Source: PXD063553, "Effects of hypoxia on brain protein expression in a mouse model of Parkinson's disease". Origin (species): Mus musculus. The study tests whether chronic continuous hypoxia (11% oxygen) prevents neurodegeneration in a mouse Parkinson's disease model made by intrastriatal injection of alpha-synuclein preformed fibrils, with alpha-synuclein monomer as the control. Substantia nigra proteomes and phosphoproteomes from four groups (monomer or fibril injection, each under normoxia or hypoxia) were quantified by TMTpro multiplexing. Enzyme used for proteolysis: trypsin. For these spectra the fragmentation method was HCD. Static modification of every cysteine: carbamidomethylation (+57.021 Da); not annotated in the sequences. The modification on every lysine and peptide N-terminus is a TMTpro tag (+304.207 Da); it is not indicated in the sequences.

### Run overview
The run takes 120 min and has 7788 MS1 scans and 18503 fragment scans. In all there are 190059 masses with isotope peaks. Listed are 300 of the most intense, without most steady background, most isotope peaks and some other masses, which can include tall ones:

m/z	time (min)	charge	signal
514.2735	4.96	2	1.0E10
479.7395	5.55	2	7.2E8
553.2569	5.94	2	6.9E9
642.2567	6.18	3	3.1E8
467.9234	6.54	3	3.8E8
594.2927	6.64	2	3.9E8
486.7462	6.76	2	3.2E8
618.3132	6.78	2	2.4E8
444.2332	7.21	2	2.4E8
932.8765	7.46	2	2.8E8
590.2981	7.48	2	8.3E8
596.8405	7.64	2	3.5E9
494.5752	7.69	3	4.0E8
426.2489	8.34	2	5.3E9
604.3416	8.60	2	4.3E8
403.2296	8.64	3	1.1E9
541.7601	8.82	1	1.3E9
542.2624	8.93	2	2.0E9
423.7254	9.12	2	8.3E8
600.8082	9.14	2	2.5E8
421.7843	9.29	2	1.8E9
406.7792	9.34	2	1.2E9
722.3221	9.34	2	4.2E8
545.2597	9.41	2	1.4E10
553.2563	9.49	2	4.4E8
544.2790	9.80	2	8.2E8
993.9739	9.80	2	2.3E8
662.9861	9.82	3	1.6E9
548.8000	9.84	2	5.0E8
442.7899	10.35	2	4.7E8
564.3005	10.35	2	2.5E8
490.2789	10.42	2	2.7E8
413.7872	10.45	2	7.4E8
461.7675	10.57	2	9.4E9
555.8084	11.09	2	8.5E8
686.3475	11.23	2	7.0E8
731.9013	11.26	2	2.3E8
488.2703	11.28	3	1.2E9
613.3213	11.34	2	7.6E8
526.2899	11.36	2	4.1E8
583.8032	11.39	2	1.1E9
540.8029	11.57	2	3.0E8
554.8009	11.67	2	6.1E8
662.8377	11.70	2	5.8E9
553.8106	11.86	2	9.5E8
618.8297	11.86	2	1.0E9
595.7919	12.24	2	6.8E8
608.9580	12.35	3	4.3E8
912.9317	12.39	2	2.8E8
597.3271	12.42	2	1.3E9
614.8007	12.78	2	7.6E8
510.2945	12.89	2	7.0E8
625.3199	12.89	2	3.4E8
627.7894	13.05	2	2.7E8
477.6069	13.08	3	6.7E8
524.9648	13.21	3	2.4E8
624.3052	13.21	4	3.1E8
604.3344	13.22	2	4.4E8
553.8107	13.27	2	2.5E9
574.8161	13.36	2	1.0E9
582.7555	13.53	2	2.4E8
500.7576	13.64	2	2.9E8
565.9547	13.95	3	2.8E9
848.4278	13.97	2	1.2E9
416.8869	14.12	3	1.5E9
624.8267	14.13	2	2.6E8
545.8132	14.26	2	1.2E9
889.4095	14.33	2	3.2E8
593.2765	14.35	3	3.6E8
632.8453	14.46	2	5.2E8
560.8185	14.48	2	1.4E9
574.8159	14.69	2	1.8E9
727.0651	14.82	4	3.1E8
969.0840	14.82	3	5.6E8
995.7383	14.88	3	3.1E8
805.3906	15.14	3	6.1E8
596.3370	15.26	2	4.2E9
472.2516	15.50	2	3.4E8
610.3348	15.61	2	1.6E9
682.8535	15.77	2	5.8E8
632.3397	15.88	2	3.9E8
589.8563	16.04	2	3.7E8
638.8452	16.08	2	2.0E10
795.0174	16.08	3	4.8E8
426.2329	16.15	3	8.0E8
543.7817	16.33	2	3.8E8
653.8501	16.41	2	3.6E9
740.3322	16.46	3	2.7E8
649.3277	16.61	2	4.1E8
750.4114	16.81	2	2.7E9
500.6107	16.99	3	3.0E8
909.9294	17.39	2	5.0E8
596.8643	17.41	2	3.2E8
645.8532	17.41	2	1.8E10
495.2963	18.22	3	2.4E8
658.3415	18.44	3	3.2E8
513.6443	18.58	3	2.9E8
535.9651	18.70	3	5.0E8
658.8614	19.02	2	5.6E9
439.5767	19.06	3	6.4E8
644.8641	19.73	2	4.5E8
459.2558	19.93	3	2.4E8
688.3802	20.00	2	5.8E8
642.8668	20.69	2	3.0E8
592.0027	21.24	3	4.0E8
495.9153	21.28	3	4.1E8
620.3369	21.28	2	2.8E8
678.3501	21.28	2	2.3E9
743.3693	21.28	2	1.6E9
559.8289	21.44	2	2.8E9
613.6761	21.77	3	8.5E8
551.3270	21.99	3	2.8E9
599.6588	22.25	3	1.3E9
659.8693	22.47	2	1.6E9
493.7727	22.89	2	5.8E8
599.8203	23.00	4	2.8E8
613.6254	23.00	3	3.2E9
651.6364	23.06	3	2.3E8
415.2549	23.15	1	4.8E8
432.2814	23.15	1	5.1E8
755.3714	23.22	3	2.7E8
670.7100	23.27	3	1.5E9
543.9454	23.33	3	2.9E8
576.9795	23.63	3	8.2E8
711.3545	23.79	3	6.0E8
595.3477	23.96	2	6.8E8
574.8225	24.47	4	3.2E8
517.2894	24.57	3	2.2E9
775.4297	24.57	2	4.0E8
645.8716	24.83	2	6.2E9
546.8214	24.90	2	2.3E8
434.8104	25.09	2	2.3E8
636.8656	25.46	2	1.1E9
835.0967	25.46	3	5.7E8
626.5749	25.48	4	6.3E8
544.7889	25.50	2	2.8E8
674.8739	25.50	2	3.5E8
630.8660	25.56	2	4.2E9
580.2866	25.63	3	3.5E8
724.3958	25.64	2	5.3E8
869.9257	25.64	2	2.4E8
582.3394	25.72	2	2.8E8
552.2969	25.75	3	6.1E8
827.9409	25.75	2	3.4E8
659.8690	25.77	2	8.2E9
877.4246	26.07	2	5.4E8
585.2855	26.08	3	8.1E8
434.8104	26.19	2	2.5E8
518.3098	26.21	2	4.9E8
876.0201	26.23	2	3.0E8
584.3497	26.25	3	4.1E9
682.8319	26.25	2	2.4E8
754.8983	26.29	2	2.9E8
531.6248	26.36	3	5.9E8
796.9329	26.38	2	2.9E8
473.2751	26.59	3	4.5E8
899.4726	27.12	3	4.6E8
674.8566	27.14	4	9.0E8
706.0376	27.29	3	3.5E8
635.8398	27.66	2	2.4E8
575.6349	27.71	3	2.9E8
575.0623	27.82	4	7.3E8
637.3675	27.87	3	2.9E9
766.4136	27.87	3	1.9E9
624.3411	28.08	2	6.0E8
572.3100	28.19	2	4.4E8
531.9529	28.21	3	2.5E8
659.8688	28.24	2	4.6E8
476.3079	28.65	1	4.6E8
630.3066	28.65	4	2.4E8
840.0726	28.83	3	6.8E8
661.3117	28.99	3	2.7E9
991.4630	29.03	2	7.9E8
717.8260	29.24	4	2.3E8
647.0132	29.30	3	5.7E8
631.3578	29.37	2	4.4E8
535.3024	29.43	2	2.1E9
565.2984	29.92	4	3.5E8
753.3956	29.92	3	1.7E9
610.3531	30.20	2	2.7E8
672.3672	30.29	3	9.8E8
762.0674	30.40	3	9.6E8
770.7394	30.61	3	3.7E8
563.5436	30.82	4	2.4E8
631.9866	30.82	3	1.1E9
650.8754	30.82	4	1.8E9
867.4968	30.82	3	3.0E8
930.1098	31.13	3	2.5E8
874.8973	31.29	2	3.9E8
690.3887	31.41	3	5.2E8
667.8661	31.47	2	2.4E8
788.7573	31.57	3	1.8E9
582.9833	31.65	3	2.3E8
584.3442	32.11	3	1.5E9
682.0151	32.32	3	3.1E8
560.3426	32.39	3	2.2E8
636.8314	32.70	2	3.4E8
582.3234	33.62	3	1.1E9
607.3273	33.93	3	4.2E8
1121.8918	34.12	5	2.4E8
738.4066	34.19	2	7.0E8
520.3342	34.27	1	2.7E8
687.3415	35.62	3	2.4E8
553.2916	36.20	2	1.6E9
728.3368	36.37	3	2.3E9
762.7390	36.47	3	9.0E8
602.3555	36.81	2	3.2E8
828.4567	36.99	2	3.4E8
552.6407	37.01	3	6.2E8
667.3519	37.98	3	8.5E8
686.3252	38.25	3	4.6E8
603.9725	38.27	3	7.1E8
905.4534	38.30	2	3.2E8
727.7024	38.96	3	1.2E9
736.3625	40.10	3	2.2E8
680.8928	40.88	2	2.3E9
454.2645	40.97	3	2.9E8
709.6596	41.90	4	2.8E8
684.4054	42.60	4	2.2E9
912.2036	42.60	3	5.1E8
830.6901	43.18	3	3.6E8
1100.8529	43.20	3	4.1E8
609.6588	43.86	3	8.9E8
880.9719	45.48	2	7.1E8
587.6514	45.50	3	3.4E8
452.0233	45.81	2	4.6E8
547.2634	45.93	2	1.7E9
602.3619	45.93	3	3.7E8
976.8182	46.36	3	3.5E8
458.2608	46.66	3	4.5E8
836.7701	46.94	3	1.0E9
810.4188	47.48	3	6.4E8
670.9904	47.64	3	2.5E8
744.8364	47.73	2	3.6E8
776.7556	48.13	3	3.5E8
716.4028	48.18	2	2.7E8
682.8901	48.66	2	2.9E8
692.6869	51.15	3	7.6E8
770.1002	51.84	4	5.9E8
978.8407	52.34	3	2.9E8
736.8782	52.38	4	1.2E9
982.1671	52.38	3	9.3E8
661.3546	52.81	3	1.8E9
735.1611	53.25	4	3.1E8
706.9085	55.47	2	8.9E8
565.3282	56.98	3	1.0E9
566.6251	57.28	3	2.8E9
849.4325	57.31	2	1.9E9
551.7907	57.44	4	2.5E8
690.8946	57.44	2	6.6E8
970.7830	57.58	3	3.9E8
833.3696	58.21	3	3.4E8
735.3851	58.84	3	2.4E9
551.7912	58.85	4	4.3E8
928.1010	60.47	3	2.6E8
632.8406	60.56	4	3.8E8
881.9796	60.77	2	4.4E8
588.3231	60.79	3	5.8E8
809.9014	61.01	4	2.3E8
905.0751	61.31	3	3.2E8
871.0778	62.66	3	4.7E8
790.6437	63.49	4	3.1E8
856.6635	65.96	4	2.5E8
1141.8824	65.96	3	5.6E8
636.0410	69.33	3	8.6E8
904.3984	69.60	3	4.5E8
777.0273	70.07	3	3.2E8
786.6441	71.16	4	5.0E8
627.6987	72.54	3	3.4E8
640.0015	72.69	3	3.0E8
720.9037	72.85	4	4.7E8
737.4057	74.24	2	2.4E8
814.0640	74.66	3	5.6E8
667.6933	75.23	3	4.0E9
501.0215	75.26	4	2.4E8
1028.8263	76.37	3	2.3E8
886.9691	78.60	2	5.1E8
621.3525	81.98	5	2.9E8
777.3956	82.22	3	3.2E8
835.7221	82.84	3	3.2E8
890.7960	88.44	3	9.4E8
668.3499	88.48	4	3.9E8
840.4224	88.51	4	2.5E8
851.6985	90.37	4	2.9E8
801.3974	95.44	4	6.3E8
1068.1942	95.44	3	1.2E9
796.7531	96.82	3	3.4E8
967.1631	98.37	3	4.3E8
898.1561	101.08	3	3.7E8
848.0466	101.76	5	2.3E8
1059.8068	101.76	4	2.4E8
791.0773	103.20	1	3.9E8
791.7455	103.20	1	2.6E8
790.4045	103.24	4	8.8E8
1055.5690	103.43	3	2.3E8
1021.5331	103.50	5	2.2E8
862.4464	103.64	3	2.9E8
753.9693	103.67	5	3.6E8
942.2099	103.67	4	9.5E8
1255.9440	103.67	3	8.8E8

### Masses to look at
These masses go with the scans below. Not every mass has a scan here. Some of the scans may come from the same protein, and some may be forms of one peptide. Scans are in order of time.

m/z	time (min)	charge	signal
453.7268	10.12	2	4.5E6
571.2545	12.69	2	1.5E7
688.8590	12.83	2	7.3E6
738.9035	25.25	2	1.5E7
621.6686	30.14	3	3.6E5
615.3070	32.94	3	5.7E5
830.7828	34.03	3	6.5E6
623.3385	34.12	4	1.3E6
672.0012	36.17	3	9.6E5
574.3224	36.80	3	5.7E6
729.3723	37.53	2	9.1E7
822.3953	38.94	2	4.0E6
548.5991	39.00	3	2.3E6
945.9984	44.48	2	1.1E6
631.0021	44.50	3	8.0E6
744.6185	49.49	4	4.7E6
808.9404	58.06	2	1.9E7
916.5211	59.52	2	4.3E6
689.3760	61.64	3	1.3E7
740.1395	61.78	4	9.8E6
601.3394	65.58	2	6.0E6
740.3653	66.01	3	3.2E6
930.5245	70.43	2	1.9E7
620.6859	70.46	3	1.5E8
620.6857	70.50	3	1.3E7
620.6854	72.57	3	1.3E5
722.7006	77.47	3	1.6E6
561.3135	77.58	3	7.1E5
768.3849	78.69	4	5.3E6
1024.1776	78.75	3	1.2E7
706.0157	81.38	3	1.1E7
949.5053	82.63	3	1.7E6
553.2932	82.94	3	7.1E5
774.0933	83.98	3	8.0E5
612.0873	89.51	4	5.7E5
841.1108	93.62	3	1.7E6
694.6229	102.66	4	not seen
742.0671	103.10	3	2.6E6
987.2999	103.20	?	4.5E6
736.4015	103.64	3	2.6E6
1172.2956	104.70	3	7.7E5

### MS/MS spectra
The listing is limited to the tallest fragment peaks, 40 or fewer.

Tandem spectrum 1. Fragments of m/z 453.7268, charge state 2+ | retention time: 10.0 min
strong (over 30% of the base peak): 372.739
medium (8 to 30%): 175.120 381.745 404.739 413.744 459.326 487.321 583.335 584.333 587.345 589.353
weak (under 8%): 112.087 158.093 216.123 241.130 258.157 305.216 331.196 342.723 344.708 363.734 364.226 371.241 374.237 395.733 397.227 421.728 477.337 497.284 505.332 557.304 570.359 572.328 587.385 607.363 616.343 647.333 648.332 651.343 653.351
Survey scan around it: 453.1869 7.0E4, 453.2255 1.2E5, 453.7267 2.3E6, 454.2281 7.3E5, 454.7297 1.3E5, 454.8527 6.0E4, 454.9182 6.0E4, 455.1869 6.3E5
Best candidate: unidentified

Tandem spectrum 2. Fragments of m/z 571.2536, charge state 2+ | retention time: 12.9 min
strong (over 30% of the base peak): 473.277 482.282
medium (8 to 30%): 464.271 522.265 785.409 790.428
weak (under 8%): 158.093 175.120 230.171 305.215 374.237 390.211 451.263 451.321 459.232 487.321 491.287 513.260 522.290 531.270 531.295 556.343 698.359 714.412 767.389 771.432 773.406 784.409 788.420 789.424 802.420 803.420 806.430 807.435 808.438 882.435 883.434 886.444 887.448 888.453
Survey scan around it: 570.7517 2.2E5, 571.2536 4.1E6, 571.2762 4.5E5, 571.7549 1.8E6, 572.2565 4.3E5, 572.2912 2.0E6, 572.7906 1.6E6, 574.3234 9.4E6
Best candidate: S(ph)LS(ph)GTGR (fairly high)
From: Uncharacterized protein KIAA0930 homolog (Q3UE31)
Ions assigned: 175.12 y1, 390.21 y4, 158.09 y1-NH3, 459.23 y5-H3PO4, 487.32 b2-H3PO4, 522.27 prec-H3PO4 2+, 305.22 cleaved tag

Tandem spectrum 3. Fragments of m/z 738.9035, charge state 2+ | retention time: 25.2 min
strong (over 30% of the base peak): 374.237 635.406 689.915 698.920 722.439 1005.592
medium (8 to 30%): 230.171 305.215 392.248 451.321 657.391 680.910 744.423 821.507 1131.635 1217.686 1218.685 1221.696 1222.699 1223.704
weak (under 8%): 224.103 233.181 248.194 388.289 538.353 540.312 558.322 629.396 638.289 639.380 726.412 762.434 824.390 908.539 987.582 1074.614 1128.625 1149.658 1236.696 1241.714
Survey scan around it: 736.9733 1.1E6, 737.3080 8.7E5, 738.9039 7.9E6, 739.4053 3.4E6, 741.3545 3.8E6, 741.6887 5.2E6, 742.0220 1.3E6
Best candidate: S(ph)PSVSPSK (high)
From: Syndetin (Vps50, Q8CI71)
Ions assigned: 451.32 y1, 538.35 y2, 635.41 y3, 722.44 y4, 821.51 y5, 908.54 y6, 1005.59 y7, 987.58 y7-H2O, 558.32 b3-H3PO4, 638.29 b3-H2O, 657.39 b4-H3PO4, 744.42 b5-H3PO4, 824.39 b5-H2O, 689.92 prec-H3PO4 2+, 305.22 cleaved tag

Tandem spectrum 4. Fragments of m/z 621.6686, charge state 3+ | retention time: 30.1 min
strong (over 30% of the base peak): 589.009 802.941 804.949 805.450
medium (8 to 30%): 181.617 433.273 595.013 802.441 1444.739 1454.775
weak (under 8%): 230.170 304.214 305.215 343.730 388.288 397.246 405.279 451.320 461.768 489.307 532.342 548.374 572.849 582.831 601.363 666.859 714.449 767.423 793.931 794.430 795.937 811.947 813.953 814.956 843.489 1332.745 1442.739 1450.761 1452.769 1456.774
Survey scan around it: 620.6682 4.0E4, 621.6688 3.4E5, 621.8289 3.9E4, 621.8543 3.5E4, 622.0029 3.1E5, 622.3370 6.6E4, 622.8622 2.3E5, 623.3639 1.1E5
Best candidate: QVS(ph)IEEGERK (high)
From: Ras-related protein Rab-6A (Rab6a, P35279)
Ions assigned: 451.32 y1, 304.21 y2 2+, 397.25 y4 2+, 461.77 y5 2+, 582.83 y7 2+, 433.27 b1, 532.34 b2, 1332.75 y9-H3PO4, 601.36 b3-H3PO4, 714.45 b4-H3PO4, 843.49 b5-H3PO4, 405.28 a1, 589.01 prec-H3PO4 3+, 305.22 cleaved tag

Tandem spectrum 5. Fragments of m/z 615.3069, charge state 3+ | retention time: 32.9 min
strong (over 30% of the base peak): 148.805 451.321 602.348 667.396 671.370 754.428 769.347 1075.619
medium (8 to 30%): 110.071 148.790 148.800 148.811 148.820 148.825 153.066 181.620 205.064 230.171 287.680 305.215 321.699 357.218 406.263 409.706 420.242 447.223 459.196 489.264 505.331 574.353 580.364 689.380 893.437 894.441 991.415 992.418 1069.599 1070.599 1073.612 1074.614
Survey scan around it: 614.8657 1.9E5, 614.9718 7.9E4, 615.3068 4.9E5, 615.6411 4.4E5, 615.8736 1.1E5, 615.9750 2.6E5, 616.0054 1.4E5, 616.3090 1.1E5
Best candidate: DS(ph)LSM(ox)GVSSEK (high)
From: Autophagy-related protein 2 homolog B (Atg2b, Q80XK6)
Ions assigned: 451.32 y1, 580.36 y2, 667.40 y3, 754.43 y4, 420.24 b1, 991.42 b6, 489.26 b2-H3PO4, 602.35 b3-H3PO4, 689.38 b4-H3PO4, 769.35 b4-H2O, 893.44 b6-H3PO4, 205.06 internal-M(ox)G, 305.22 cleaved tag, 894.44 b6-H3PO4 iso1, 992.42 b6 iso1

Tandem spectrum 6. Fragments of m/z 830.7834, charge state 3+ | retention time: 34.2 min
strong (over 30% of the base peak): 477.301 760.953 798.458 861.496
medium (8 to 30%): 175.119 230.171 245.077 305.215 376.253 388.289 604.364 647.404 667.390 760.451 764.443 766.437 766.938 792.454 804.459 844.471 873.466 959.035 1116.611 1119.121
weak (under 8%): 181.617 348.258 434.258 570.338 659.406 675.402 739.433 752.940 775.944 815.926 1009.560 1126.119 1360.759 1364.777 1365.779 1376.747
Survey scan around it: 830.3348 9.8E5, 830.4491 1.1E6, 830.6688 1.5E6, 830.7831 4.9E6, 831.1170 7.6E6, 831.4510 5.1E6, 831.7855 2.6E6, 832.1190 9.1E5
Best candidate: ATPTES(ph)PEKPPPPAVQR (high)
From: Uncharacterized protein C1orf198 homolog (Q8C3W1)
Ions assigned: 175.12 y1, 570.34 y5, 667.39 y6, 764.44 y7, 861.50 y8, 647.40 y9 2+, 760.45 y11 2+, 376.25 b1, 477.30 b2, 675.40 b4, 844.47 y8-NH3, 873.47 b6-H3PO4, 766.44 b9-H3PO4 2+, 348.26 a1, 659.41 internal-PEK, 305.22 cleaved tag, 766.94 b9-H3PO4 2+ iso1

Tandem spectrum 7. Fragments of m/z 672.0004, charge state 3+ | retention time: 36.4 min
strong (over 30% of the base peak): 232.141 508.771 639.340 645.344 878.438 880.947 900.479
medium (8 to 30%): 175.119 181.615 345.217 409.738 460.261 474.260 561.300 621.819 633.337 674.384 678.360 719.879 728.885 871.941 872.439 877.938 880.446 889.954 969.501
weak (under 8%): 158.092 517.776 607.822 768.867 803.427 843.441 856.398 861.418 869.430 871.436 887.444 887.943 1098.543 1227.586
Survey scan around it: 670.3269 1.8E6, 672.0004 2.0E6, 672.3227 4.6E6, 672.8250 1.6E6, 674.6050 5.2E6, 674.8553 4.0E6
Best candidate: LRDEES(ph)PEITVEGR (high)
From: Endothelin-converting enzyme 2 (Ece2, B2RQR8) (or a close relative)
Ions assigned: 175.12 y1, 232.14 y2, 561.30 y5, 674.38 y6, 803.43 y7, 900.48 y8, 345.22 b3 2+, 409.74 b4 2+, 474.26 b5 2+, 158.09 y1-NH3, 969.50 y9-H3PO4, 1098.54 y10-H3PO4, 1227.59 y11-H3PO4, 508.77 b6-H3PO4 2+, 621.82 b8-H3PO4 2+, 678.36 b9-H3PO4 2+, 728.89 b10-H3PO4 2+, 768.87 b10-H2O 2+, 639.34 prec-H3PO4 3+

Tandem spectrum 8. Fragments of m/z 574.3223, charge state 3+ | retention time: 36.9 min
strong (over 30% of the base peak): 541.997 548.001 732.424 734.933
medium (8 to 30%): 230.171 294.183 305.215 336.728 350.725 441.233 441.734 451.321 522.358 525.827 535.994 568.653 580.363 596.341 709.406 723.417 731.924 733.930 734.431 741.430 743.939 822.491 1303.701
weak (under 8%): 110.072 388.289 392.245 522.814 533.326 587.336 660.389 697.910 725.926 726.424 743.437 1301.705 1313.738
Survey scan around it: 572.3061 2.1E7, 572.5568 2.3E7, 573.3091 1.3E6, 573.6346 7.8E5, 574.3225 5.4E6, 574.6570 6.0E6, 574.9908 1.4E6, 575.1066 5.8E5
Best candidate: RGS(ph)LTLEEK (high)
From: SCY1-like protein 2 (Scyl2, Q8CFE4)
Ions assigned: 451.32 y1, 580.36 y2, 709.41 y3, 822.49 y4, 294.18 b3-H3PO4 2+, 350.73 b4-H3PO4 2+, 441.23 b5-H2O 2+, 568.65 prec-NH3 3+, 305.22 cleaved tag

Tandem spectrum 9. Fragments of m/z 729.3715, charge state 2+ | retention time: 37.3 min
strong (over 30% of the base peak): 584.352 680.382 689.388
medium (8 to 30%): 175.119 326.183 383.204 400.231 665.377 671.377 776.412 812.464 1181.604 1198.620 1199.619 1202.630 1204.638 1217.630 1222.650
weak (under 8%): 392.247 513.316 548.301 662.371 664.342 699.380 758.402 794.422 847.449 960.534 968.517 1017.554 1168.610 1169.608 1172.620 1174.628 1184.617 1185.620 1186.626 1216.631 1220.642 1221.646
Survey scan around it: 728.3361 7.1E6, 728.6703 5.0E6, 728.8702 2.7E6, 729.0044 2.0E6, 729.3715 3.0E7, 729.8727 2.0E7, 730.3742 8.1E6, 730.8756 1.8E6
Best candidate: SSS(ph)LDALGPAR (low); else SS(ph)SLDALGPAR (low)
From: Uncharacterized protein C1orf198 homolog (Q8C3W1)
Ions assigned for the leading candidate: 175.12 y1, 400.23 y4, 513.32 y5, 584.35 y6, 699.38 y7, 812.46 y8, 392.25 b1, 326.18 y3-NH3, 383.20 y4-NH3, 968.52 y10-H3PO4, 548.30 b3-H3PO4, 776.41 b5-H3PO4, 847.45 b6-H3PO4, 960.53 b7-H3PO4, 1017.55 b8-H3PO4, 680.38 prec-H3PO4 2+

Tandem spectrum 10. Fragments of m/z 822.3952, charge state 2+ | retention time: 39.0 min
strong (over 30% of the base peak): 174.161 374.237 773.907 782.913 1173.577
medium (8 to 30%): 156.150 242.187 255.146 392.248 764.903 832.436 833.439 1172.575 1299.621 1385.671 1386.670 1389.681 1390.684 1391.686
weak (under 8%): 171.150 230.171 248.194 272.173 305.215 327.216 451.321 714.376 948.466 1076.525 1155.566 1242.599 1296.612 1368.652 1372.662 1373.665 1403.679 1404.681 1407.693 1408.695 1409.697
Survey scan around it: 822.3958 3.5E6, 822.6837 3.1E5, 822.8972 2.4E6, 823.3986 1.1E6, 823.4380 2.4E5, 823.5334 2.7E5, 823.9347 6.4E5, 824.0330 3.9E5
Best candidate: S(ph)PGADVTCSLPR (fairly high)
From: Autophagy-related protein 2 homolog B (Atg2b, Q80XK6)
Ions assigned: 272.17 y2, 832.44 y7, 1172.58 y11, 255.15 y2-NH3, 1155.57 y11-NH3, 714.38 b5-H3PO4, 305.22 cleaved tag

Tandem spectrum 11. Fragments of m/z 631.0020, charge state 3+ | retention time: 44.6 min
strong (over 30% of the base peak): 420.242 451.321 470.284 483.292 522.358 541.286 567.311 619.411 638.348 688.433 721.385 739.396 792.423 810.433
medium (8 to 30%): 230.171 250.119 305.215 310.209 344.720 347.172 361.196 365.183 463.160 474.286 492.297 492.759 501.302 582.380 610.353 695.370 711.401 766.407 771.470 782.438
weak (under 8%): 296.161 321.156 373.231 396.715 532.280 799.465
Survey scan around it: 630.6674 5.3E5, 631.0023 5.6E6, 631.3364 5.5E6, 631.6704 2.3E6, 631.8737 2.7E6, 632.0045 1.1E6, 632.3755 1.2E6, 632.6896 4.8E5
Best candidate: DFATAPPTS(ph)PAK (high)
From: Autophagy-related protein 2 homolog B (Atg2b, Q80XK6)
Ions assigned: 451.32 y1, 522.36 y2, 619.41 y3, 310.21 y3 2+, 492.76 y6 2+, 541.29 y7 2+, 420.24 b1, 567.31 b2, 638.35 b3, 739.40 b4, 810.43 b5, 688.43 y4-H3PO4, 344.72 y4-H3PO4 2+, 492.30 y7-H3PO4 2+, 532.28 y7-H2O 2+, 721.39 b4-H2O, 792.42 b5-H2O, 610.35 a3, 711.40 a4, 782.44 a5, 296.16 internal-PPT, 463.16 internal-PPTS(ph), 305.22 cleaved tag

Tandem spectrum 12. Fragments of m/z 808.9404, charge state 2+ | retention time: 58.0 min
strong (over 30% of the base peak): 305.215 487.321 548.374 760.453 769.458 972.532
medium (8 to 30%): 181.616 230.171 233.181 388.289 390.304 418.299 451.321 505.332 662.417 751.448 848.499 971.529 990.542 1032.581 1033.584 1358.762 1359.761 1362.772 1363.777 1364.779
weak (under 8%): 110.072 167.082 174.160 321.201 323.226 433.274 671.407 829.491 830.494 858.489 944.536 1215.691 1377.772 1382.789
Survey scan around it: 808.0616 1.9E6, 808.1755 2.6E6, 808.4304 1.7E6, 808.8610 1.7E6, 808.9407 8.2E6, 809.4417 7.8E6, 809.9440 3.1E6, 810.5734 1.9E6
Best candidate: LS(ph)PSWNPK (medium); else LSPS(ph)WNPK (very low)
From: Autophagy-related protein 2 homolog B (Atg2b, Q80XK6)
Ions assigned for the leading candidate: 451.32 y1, 548.37 y2, 662.42 y3, 848.50 y4, 1032.58 y6, 418.30 b1, 487.32 b2-H3PO4, 671.41 b4-H3PO4, 971.53 b6-H3PO4, 390.30 a1, 305.22 cleaved tag

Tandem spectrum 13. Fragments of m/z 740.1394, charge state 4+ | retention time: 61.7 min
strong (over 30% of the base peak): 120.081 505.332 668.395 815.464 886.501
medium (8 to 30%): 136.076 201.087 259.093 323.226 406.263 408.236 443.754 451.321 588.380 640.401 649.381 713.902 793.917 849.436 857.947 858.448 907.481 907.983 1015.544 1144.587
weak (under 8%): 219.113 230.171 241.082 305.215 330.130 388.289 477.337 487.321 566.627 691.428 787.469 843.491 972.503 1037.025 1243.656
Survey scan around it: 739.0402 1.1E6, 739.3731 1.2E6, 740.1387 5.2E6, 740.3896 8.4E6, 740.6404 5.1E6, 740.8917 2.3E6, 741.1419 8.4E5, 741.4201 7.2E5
Best candidate: unknown

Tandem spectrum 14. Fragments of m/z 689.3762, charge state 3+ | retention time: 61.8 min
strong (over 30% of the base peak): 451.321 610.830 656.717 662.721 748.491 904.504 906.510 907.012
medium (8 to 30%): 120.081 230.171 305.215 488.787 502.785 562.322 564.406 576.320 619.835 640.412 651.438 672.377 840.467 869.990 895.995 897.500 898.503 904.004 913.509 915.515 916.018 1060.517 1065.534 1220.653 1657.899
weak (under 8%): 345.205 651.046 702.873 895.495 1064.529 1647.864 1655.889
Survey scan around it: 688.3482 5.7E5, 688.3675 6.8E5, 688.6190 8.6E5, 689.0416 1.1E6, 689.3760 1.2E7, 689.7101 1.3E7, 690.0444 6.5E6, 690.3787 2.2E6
Best candidate: NNRPAFFS(ph)PSLK (high)
From: Uncharacterized protein KIAA0930 homolog (Q3UE31)
Ions assigned: 451.32 y1, 564.41 y2, 651.44 y3, 748.49 y4, 1647.86 y11, 345.21 b3 2+, 502.79 b6 2+, 576.32 b7 2+, 672.38 b3-NH3, 840.47 b5-NH3, 1220.65 b8-H3PO4, 610.83 b8-H3PO4 2+, 702.87 b10-H3PO4 2+, 656.72 prec-H3PO4 3+, 120.08 imm. F, 305.22 cleaved tag

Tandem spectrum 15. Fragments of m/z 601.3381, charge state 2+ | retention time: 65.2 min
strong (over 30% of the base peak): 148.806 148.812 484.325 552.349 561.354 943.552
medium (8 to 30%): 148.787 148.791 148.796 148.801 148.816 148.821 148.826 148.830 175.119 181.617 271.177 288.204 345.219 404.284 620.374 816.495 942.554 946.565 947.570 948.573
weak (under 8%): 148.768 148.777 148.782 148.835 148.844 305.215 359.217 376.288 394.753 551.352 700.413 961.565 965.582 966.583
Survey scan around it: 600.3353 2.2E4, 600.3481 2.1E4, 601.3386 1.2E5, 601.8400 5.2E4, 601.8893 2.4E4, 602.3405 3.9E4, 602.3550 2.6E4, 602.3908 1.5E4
Best candidate: VFS(ph)PVIR (fairly high)
From: Protein capicua homolog (Cic, Q924A2)
Ions assigned: 175.12 y1, 288.20 y2, 484.33 y4, 404.28 b1, 551.35 b2, 271.18 y2-NH3, 700.41 y6-H3PO4, 620.37 b3-H3PO4, 816.50 b5-H3PO4, 376.29 a1, 552.35 prec-H3PO4 2+, 305.22 cleaved tag

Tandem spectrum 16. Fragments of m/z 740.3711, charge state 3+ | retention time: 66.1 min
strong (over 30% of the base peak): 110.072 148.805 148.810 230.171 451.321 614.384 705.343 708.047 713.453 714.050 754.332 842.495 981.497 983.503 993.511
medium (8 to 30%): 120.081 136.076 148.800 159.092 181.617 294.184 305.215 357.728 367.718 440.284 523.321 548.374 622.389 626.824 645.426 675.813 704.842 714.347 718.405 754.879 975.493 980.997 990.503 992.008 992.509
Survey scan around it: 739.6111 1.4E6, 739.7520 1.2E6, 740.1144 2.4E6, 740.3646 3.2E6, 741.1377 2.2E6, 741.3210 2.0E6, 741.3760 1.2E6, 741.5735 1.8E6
Best candidate: GRS(ph)FMNNWEVYK (high)
From: ATP-dependent 6-phosphofructokinase, muscle type (Pfkm, P47857)
Ions assigned: 451.32 y1, 614.38 y2, 713.45 y3, 842.50 y4, 294.18 b3-H3PO4 2+, 367.72 b4-H3PO4 2+, 704.84 b9-H3PO4 2+, 120.08 imm. F, 136.08 imm. Y, 159.09 imm. W, 305.22 cleaved tag

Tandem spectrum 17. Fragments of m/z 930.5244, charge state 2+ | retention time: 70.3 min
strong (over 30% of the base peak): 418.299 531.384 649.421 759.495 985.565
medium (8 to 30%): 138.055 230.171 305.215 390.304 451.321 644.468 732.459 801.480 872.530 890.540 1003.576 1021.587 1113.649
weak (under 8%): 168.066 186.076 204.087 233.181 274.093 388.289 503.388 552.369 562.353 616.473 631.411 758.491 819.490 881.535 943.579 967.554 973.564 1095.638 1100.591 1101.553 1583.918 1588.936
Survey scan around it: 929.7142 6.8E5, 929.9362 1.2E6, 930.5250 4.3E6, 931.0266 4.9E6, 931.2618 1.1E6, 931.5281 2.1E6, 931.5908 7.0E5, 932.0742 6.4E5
Best candidate: LLLDPSST(ph)PTK (fairly high); else LLLDPSS(ph)TPTK (very low)
From: Ragulator complex protein LAMTOR1 (Lamtor1, Q9CQ22)
Ions assigned for the leading candidate: 451.32 y1, 552.37 y2, 649.42 y3, 1101.55 y7, 418.30 b1, 531.38 b2, 644.47 b3, 759.50 b4, 943.58 b6, 631.41 y3-H2O, 732.46 y4-H3PO4, 819.49 y5-H3PO4, 1003.58 y7-H3PO4, 1113.65 b8-H3PO4, 390.30 a1, 503.39 a2, 616.47 a3, 881.54 prec-H3PO4 2+, 305.22 cleaved tag

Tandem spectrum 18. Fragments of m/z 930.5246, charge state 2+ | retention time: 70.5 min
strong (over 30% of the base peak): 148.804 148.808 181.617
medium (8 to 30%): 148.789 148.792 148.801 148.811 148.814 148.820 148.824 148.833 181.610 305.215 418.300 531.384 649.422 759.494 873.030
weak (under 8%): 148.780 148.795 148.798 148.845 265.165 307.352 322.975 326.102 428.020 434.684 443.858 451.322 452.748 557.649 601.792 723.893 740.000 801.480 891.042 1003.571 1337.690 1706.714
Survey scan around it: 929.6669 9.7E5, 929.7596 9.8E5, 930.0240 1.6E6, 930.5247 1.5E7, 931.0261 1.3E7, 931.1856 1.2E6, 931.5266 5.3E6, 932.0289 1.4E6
Best candidate: LLLDPSST(ph)PTK (low); else LLLDPS(ph)STPTK (very low); else LLLDPSS(ph)TPTK (very low)
From: Ragulator complex protein LAMTOR1 (Lamtor1, Q9CQ22)
Ions assigned for the leading candidate: 451.32 y1, 649.42 y3, 418.30 b1, 531.38 b2, 759.49 b4, 1003.57 y7-H3PO4, 305.22 cleaved tag

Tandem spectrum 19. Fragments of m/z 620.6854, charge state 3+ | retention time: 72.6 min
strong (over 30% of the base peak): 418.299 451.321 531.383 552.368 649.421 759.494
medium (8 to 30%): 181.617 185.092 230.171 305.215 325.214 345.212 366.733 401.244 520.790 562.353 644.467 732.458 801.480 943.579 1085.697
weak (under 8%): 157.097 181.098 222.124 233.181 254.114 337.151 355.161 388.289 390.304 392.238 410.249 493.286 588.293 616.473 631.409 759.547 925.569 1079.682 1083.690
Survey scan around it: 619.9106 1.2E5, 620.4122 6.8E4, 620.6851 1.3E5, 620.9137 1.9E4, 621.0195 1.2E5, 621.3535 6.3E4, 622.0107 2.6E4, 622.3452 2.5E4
The same neutral mass as scan 17, at another charge, but 2 min later. Shared peaks include that scan's b1, b2, b3, b4, b6, y1, y2 and y3.
Best candidate: LLLDPSST(ph)PTK (fairly high)
From: Ragulator complex protein LAMTOR1 (Lamtor1, Q9CQ22)
Ions assigned: 451.32 y1, 552.37 y2, 649.42 y3, 325.21 y3 2+, 418.30 b1, 531.38 b2, 644.47 b3, 759.49 b4, 943.58 b6, 631.41 y3-H2O, 732.46 y4-H3PO4, 366.73 y4-H3PO4 2+, 410.25 y5-H3PO4 2+, 925.57 b6-H2O, 390.30 a1, 616.47 a3, 157.10 internal-PS-CO, 185.09 internal-PS, 305.22 cleaved tag

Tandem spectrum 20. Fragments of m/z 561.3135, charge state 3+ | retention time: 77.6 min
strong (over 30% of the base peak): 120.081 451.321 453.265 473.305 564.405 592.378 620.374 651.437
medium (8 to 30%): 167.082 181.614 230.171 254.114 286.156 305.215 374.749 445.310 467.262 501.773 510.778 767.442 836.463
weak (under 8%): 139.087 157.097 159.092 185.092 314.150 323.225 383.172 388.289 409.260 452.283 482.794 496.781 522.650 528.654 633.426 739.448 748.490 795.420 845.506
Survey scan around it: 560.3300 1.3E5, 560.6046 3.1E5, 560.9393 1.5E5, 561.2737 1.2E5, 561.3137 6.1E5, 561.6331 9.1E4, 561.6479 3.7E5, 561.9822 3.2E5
Against scan 14, the neutral mass is about 384.19 Da lighter. Shared peaks include scan 14's y1, y2, y3 and y4.
Best candidate: PAFFS(ph)PSLK (high)
From: Uncharacterized protein KIAA0930 homolog (Q3UE31)
Ions assigned: 451.32 y1, 564.41 y2, 651.44 y3, 748.49 y4, 374.75 y4 2+, 473.31 b2, 620.37 b3, 767.44 b4, 633.43 y3-H2O, 409.26 y5-H3PO4 2+, 482.79 y6-H3PO4 2+, 836.46 b5-H3PO4, 445.31 a2, 592.38 a3, 739.45 a4, 528.65 prec-H3PO4 3+, 157.10 internal-PS-CO, 167.08 internal-PS-H2O, 185.09 internal-PS, 120.08 imm. F, 305.22 cleaved tag

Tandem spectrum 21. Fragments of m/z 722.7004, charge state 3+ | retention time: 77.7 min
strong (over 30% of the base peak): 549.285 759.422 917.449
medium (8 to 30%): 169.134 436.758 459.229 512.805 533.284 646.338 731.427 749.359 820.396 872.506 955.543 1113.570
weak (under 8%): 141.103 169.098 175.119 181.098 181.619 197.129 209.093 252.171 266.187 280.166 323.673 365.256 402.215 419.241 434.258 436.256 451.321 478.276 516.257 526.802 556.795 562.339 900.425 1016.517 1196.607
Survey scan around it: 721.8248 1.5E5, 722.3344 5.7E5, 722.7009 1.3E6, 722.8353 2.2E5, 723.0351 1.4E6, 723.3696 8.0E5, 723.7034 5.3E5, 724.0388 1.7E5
Best candidate: EDPLLT(ph)PVPASENPFR (high)
From: Guanine nucleotide-binding protein G(I)/G(S)/G(O) subunit gamma-2 (Gng2, P63213)
Ions assigned: 175.12 y1, 419.24 y3, 533.28 y4, 749.36 y6, 820.40 y7, 917.45 y8, 459.23 y8 2+, 1016.52 y9, 1113.57 y10, 434.26 b1, 549.29 b2, 646.34 b3, 759.42 b4, 872.51 b5, 402.22 y3-NH3, 516.26 y4-NH3, 900.43 y8-NH3, 1196.61 y11-H3PO4, 955.54 b6-H3PO4, 731.43 a4, 141.10 internal-PA-CO, 169.10 internal-PA, 169.13 internal-PV-CO, 197.13 internal-PV

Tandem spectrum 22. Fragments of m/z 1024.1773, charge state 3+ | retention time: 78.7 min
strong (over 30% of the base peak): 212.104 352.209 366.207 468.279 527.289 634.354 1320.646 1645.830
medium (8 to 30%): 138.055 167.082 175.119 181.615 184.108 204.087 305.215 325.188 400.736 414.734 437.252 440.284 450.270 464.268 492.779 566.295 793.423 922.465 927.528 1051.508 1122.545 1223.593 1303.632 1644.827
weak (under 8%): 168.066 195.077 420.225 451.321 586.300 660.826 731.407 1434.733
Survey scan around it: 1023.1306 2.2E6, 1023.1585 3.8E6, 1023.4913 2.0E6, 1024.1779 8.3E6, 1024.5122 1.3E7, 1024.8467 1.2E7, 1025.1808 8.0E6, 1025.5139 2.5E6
Best candidate: YPS(ph)PPVGSVSAPNLPTAEENLEYVR (high)
From: Crk-like protein (Crkl, P47941)
Ions assigned: 175.12 y1, 437.25 y3, 566.30 y4, 793.42 y6, 922.47 y7, 1051.51 y8, 1122.55 y9, 1223.59 y10, 1320.65 y11, 660.83 y11 2+, 1644.83 y14, 468.28 b1, 420.23 y3-NH3, 634.35 b3-H3PO4, 731.41 b4-H3PO4, 927.53 b6-H3PO4, 440.28 a1, 184.11 internal-PN-CO, 212.10 internal-PN, 325.19 internal-PNL, 305.22 cleaved tag, 1645.83 y14 iso1

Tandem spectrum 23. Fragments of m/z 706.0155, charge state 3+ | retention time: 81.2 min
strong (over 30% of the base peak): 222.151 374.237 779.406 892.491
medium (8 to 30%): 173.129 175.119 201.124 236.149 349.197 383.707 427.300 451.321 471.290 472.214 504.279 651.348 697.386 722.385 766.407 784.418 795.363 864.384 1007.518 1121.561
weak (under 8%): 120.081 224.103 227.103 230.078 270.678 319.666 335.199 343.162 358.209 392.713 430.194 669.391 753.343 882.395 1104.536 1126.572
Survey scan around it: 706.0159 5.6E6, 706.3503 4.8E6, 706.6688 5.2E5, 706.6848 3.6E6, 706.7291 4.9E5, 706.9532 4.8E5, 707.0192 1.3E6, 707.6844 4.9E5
Best candidate: S(ph)PPESLNDLGAFESLR (high)
From: Syndetin (Vps50, Q8CI71)
Ions assigned: 175.12 y1, 504.28 y4, 651.35 y5, 722.39 y6, 779.41 y7, 892.49 y8, 1007.52 y9, 1121.56 y10, 472.21 b1, 795.36 b4, 882.40 b5, 358.21 y3-NH3, 1104.54 y10-NH3, 471.29 b2-H3PO4, 697.39 b4-H3PO4, 784.42 b5-H3PO4, 864.38 b5-H2O, 1126.57 b8-H3PO4, 173.13 internal-SL-CO, 201.12 internal-SL, 227.10 internal-PE, 230.08 internal-ND, 343.16 internal-LND, 430.19 internal-SLND, 120.08 imm. F

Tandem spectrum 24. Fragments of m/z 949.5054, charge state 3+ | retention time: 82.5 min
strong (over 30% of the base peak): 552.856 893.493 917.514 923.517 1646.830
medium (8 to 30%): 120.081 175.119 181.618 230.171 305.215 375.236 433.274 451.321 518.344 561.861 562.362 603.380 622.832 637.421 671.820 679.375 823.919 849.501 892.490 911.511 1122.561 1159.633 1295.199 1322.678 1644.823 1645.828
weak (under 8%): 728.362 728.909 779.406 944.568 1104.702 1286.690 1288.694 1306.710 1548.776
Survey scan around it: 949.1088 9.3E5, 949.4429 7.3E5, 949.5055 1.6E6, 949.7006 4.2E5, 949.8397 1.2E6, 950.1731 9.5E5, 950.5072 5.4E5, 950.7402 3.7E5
Compared with scan 23, this peptide measures about 730.47 Da heavier. Recurring here: that scan's y1, y7 and y8.
Best candidate: QGLKS(ph)PPESLNDLGAFESLR (fairly high)
From: Syndetin (Vps50, Q8CI71)
Ions assigned: 175.12 y1, 375.24 y3, 779.41 y7, 892.49 y8, 1644.82 y15, 1122.56 y17 2+, 433.27 b1, 603.38 b3, 518.34 b4 2+, 1104.70 b5-H3PO4, 552.86 b5-H3PO4 2+, 120.08 imm. F, 305.22 cleaved tag

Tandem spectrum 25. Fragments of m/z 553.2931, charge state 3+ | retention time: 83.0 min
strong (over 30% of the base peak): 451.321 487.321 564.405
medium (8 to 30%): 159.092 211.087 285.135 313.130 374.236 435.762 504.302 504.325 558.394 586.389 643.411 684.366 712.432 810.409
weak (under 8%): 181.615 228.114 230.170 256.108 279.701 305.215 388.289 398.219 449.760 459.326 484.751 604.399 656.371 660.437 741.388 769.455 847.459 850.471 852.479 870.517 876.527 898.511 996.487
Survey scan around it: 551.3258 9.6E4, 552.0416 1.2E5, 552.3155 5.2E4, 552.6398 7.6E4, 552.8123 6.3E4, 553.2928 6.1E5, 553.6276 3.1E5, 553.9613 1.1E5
Best candidate: S(ph)LVGS(ph)WLK (high)
From: Uncharacterized protein KIAA0930 homolog (Q3UE31)
Ions assigned: 451.32 y1, 564.41 y2, 684.37 b3, 741.39 b4, 876.53 y5-H3PO4, 487.32 b2-H3PO4, 586.39 b3-H3PO4, 643.41 b4-H3PO4, 810.41 b5-H3PO4, 996.49 b6-H3PO4, 656.37 a3, 159.09 imm. W, 305.22 cleaved tag

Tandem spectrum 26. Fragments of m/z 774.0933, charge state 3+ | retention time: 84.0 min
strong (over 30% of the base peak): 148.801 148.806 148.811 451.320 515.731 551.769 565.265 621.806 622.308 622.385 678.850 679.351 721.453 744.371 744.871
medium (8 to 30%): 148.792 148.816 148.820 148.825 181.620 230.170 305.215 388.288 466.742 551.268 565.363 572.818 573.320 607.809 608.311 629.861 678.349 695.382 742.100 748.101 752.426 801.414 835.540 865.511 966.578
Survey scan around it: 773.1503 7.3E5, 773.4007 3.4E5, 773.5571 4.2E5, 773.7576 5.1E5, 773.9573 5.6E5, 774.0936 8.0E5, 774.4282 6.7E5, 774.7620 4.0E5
Best candidate: TERGS(ph)DVIIMLVGNK (medium); else T(ph)ERGSDVIIMLVGNK (very low)
From: Ras-related protein Rab-6A (Rab6a, P35279) (or a close relative)
Ions assigned for the leading candidate: 451.32 y1, 565.36 y2, 622.39 y3, 721.45 y4, 515.73 b6 2+, 565.27 b7 2+, 621.81 b8 2+, 678.35 b9 2+, 466.74 b6-H3PO4 2+, 572.82 b8-H3PO4 2+, 305.22 cleaved tag, 573.32 b8-H3PO4 2+ iso1

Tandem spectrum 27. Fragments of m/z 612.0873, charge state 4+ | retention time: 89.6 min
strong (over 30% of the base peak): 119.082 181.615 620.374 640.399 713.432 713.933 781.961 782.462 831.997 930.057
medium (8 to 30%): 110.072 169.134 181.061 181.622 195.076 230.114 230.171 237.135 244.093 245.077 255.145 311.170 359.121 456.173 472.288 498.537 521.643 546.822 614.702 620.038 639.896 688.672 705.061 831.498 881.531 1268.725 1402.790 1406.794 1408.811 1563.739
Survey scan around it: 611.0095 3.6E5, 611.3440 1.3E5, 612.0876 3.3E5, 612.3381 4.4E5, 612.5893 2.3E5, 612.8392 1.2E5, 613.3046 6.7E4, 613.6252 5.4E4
Best candidate: none found

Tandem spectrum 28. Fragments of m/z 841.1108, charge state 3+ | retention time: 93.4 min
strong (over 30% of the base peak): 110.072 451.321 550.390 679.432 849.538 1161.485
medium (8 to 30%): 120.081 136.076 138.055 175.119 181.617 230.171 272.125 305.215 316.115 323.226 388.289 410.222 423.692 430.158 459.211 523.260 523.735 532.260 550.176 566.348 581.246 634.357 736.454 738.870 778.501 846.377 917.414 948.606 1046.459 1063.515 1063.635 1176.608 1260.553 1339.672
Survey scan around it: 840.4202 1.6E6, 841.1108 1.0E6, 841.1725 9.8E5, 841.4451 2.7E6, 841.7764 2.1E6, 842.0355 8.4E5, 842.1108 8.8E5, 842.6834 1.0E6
Best candidate: M(ox)S(ph)INAEDVVVGDLVEVK (high)
From: Sodium/potassium-transporting ATPase subunit alpha-1 (Atp1a1, Q8VDN2)
Ions assigned: 451.32 y1, 550.39 y2, 679.43 y3, 778.50 y4, 1063.64 y7, 846.38 b4, 917.41 b5, 1046.46 b6, 1161.49 b7, 1260.55 b8, 634.36 b3-H3PO4, 1063.52 b7-H3PO4, 272.13 internal-VGD, 316.12 internal-AED, 430.16 internal-NAED, 305.22 cleaved tag

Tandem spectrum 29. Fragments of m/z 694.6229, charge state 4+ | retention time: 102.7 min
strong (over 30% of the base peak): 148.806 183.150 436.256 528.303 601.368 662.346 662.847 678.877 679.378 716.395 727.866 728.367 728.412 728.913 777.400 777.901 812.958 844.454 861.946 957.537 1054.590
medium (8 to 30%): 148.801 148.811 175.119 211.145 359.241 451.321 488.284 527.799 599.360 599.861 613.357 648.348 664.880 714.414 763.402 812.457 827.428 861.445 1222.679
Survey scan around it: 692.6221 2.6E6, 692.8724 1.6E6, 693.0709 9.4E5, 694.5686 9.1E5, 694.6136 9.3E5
Best candidate: MPPSRLS(ph)GIMVPAPIQDLEALR (low); else MPPS(ph)RLSGIMVPAPIQDLEALR (low)
From: Ataxin-10 (Atxn10, P28658)
Ions assigned for the leading candidate: 175.12 y1, 359.24 y3, 488.28 y4, 601.37 y5, 716.40 y6, 844.45 y7, 957.54 y8, 1054.59 y9, 527.80 y9 2+, 1222.68 y11, 436.26 b1, 662.35 b9 2+, 727.87 b10 2+, 777.40 b11 2+, 861.45 b13 2+, 827.43 y7-NH3, 528.30 b7-H3PO4 2+, 613.36 b9-H3PO4 2+, 678.88 b10-H3PO4 2+, 728.41 b11-H3PO4 2+, 812.46 b13-H3PO4 2+, 183.15 internal-PI-CO, 211.15 internal-PI, 662.85 b9 2+ iso1, 679.38 b10-H3PO4 2+ iso1, 728.37 b10 2+ iso1, 728.91 b11-H3PO4 2+ iso1, 777.90 b11 2+ iso1, 812.96 b13-H3PO4 2+ iso1, 861.95 b13 2+ iso1

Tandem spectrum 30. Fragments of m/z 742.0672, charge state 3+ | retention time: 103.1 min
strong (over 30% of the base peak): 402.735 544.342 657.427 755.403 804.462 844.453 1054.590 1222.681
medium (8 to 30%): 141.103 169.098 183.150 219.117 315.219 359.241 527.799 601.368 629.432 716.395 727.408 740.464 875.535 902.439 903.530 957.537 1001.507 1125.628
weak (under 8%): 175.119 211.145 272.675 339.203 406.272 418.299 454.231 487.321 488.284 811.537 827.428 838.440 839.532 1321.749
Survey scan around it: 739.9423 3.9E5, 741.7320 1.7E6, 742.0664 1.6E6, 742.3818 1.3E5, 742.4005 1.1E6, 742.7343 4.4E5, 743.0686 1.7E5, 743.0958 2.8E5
Best candidate: LS(ph)GIM(ox)VPAPIQDLEALR as its M+1 isotope (high)
From: Ataxin-10 (Atxn10, P28658)
Ions assigned: 175.12 y1, 359.24 y3, 488.28 y4, 601.37 y5, 716.40 y6, 844.45 y7, 957.54 y8, 1054.59 y9, 527.80 y9 2+, 1125.63 y10, 1222.68 y11, 1321.75 y12, 418.30 b1, 755.40 b4, 902.44 b5, 1001.51 b6, 827.43 y7-NH3, 487.32 b2-H3PO4, 544.34 b3-H3PO4, 657.43 b4-H3PO4, 804.46 b5-H3PO4, 838.44 b5-CH4SO, 903.53 b6-H3PO4, 727.41 a4, 141.10 internal-PA-CO, 169.10 internal-PA, 183.15 internal-PI-CO, 211.15 internal-PI, 339.20 internal-PIQ, 454.23 internal-PIQD

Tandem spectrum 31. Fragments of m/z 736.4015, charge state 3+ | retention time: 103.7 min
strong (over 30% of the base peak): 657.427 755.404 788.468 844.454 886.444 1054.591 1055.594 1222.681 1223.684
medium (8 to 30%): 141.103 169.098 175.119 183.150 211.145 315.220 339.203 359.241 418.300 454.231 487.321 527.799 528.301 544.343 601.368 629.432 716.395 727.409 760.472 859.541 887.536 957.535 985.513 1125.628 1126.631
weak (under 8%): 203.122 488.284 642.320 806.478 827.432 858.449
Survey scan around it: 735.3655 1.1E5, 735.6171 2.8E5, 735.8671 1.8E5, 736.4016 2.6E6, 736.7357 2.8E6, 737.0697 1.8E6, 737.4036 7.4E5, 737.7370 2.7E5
Best candidate: LS(ph)GIMVPAPIQDLEALR (high)
From: Ataxin-10 (Atxn10, P28658)
Ions assigned: 175.12 y1, 359.24 y3, 488.28 y4, 601.37 y5, 716.40 y6, 844.45 y7, 957.54 y8, 1054.59 y9, 527.80 y9 2+, 1125.63 y10, 1222.68 y11, 418.30 b1, 642.32 b3, 755.40 b4, 886.44 b5, 985.51 b6, 827.43 y7-NH3, 487.32 b2-H3PO4, 544.34 b3-H3PO4, 657.43 b4-H3PO4, 788.47 b5-H3PO4, 887.54 b6-H3PO4, 727.41 a4, 858.45 a5, 141.10 internal-PA-CO, 169.10 internal-PA, 183.15 internal-PI-CO, 211.15 internal-PI, 339.20 internal-PIQ, 454.23 internal-PIQD, 528.30 y9 2+ iso1, 1055.59 y9 iso1

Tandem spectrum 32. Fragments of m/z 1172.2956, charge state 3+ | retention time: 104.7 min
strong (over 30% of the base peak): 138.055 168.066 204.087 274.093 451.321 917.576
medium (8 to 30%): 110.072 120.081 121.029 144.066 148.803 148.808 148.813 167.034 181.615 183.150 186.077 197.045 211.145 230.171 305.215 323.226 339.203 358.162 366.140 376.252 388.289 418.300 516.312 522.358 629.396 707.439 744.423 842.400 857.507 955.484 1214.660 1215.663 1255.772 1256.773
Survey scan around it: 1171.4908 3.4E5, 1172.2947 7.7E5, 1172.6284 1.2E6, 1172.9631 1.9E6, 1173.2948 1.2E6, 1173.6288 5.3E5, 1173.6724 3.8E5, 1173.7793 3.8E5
Best candidate: AAS(ph)IDLLEDVFSSLDVEAPLQPLGQAK (fairly high)
From: DENN domain-containing protein 1A (Dennd1a, Q8K382)
Ions assigned: 451.32 y1, 522.36 y2, 707.44 y4, 917.58 y6, 1255.77 y9, 376.25 b1, 842.40 b5, 955.48 b6, 516.31 b3-H3PO4, 629.40 b4-H3PO4, 744.42 b5-H3PO4, 857.51 b6-H3PO4, 1214.66 b9-H3PO4, 339.20 internal-PLQ, 358.16 internal-LED, 120.08 imm. F, 305.22 cleaved tag, 1215.66 b9-H3PO4 iso1, 1256.77 y9 iso1

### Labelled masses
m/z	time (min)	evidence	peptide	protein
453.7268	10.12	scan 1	not assigned	-
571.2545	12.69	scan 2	S(ph)LS(ph)GTGR	Uncharacterized protein KIAA0930 homolog (Q3UE31)
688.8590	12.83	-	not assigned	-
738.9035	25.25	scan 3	S(ph)PSVSPSK	Vps50
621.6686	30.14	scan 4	QVS(ph)IEEGERK	Rab6a
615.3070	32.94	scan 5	DS(ph)LSM(ox)GVSSEK	Atg2b
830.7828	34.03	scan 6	ATPTES(ph)PEKPPPPAVQR	Uncharacterized protein C1orf198 homolog (Q8C3W1)
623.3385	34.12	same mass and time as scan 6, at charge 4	ATPTES(ph)PEKPPPPAVQR	Uncharacterized protein C1orf198 homolog (Q8C3W1)
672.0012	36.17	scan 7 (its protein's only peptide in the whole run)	LRDEES(ph)PEITVEGR	Ece2 (or a close relative) (rests on one peptide)
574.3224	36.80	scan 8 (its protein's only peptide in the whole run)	RGS(ph)LTLEEK	Scyl2 (rests on one peptide)
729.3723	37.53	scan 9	SSS(ph)LDALGPAR (site uncertain)	Uncharacterized protein C1orf198 homolog (Q8C3W1)
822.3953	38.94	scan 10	S(ph)PGADVTCSLPR	Atg2b
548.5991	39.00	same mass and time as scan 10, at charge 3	S(ph)PGADVTCSLPR	Atg2b
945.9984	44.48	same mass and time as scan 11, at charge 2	DFATAPPTS(ph)PAK	Atg2b
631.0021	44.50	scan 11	DFATAPPTS(ph)PAK	Atg2b
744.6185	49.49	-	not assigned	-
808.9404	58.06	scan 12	LS(ph)PSWNPK (site uncertain)	Atg2b
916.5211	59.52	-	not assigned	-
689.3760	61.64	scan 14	NNRPAFFS(ph)PSLK	Uncharacterized protein KIAA0930 homolog (Q3UE31)
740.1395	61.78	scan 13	not assigned	-
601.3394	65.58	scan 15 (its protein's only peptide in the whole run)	VFS(ph)PVIR	Cic (rests on one peptide)
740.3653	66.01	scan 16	GRS(ph)FMNNWEVYK	Pfkm
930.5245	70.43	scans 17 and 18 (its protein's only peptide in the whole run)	LLLDPSST(ph)PTK (site uncertain)	Lamtor1 (rests on one peptide)
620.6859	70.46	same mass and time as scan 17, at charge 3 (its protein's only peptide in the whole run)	LLLDPSST(ph)PTK (site uncertain)	Lamtor1 (rests on one peptide)
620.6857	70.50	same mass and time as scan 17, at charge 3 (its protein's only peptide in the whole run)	LLLDPSST(ph)PTK (site uncertain)	Lamtor1 (rests on one peptide)
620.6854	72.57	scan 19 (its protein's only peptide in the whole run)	LLLDPSST(ph)PTK	Lamtor1 (rests on one peptide)
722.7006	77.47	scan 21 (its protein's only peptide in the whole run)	EDPLLT(ph)PVPASENPFR	Gng2 (rests on one peptide)
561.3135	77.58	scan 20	PAFFS(ph)PSLK	Uncharacterized protein KIAA0930 homolog (Q3UE31)
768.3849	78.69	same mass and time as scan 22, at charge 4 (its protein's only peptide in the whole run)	YPS(ph)PPVGSVSAPNLPTAEENLEYVR	Crkl (rests on one peptide)
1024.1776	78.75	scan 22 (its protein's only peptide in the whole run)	YPS(ph)PPVGSVSAPNLPTAEENLEYVR	Crkl (rests on one peptide)
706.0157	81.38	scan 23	S(ph)PPESLNDLGAFESLR	Vps50
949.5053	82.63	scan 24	QGLKS(ph)PPESLNDLGAFESLR	Vps50
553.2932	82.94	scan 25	S(ph)LVGS(ph)WLK	Uncharacterized protein KIAA0930 homolog (Q3UE31)
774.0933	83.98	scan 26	TERGS(ph)DVIIMLVGNK (site uncertain)	Rab6a (or a close relative)
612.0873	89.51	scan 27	not assigned	-
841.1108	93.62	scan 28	M(ox)S(ph)INAEDVVVGDLVEVK	Atp1a1
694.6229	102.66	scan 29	MPPSRLS(ph)GIMVPAPIQDLEALR (site uncertain)	Atxn10
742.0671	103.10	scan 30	LS(ph)GIM(ox)VPAPIQDLEALR as its M+1 isotope	Atxn10
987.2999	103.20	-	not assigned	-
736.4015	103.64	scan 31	LS(ph)GIMVPAPIQDLEALR	Atxn10
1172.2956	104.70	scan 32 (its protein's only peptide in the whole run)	AAS(ph)IDLLEDVFSSLDVEAPLQPLGQAK	Dennd1a (rests on one peptide)

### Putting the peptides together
- Scans 2, 14, 20 and 25: 4 peptides of Uncharacterized protein KIAA0930 homolog (Q3UE31). These scans cover residues 297-308 and 351-365 of its 404 residues.
- Scans 3, 23 and 24: 3 peptides of Syndetin (Vps50, Q8CI71). These scans cover residues 11-30 and 494-501 of its 964 residues.
- Scans 4 and 26: 2 peptides of Ras-related protein Rab-6A (Rab6a, P35279). These scans cover residues 113-127 and 135-144 of its 208 residues. 1 of the peptides could also come from a close relative.
- Scans 5, 10, 11 and 12: 4 peptides of Autophagy-related protein 2 homolog B (Atg2b, Q80XK6). These scans cover residues 254-261, 378-388, 1563-1574 and 1741-1752 of its 2075 residues.
- Scans 6 and 9: 2 peptides of Uncharacterized protein C1orf198 homolog (Q8C3W1). These scans cover residues 174-184 and 273-289 of its 322 residues.
- Scans 29, 30 and 31: 2 peptides of Ataxin-10 (Atxn10, P28658). These scans cover residues 6-27 of its 475 residues.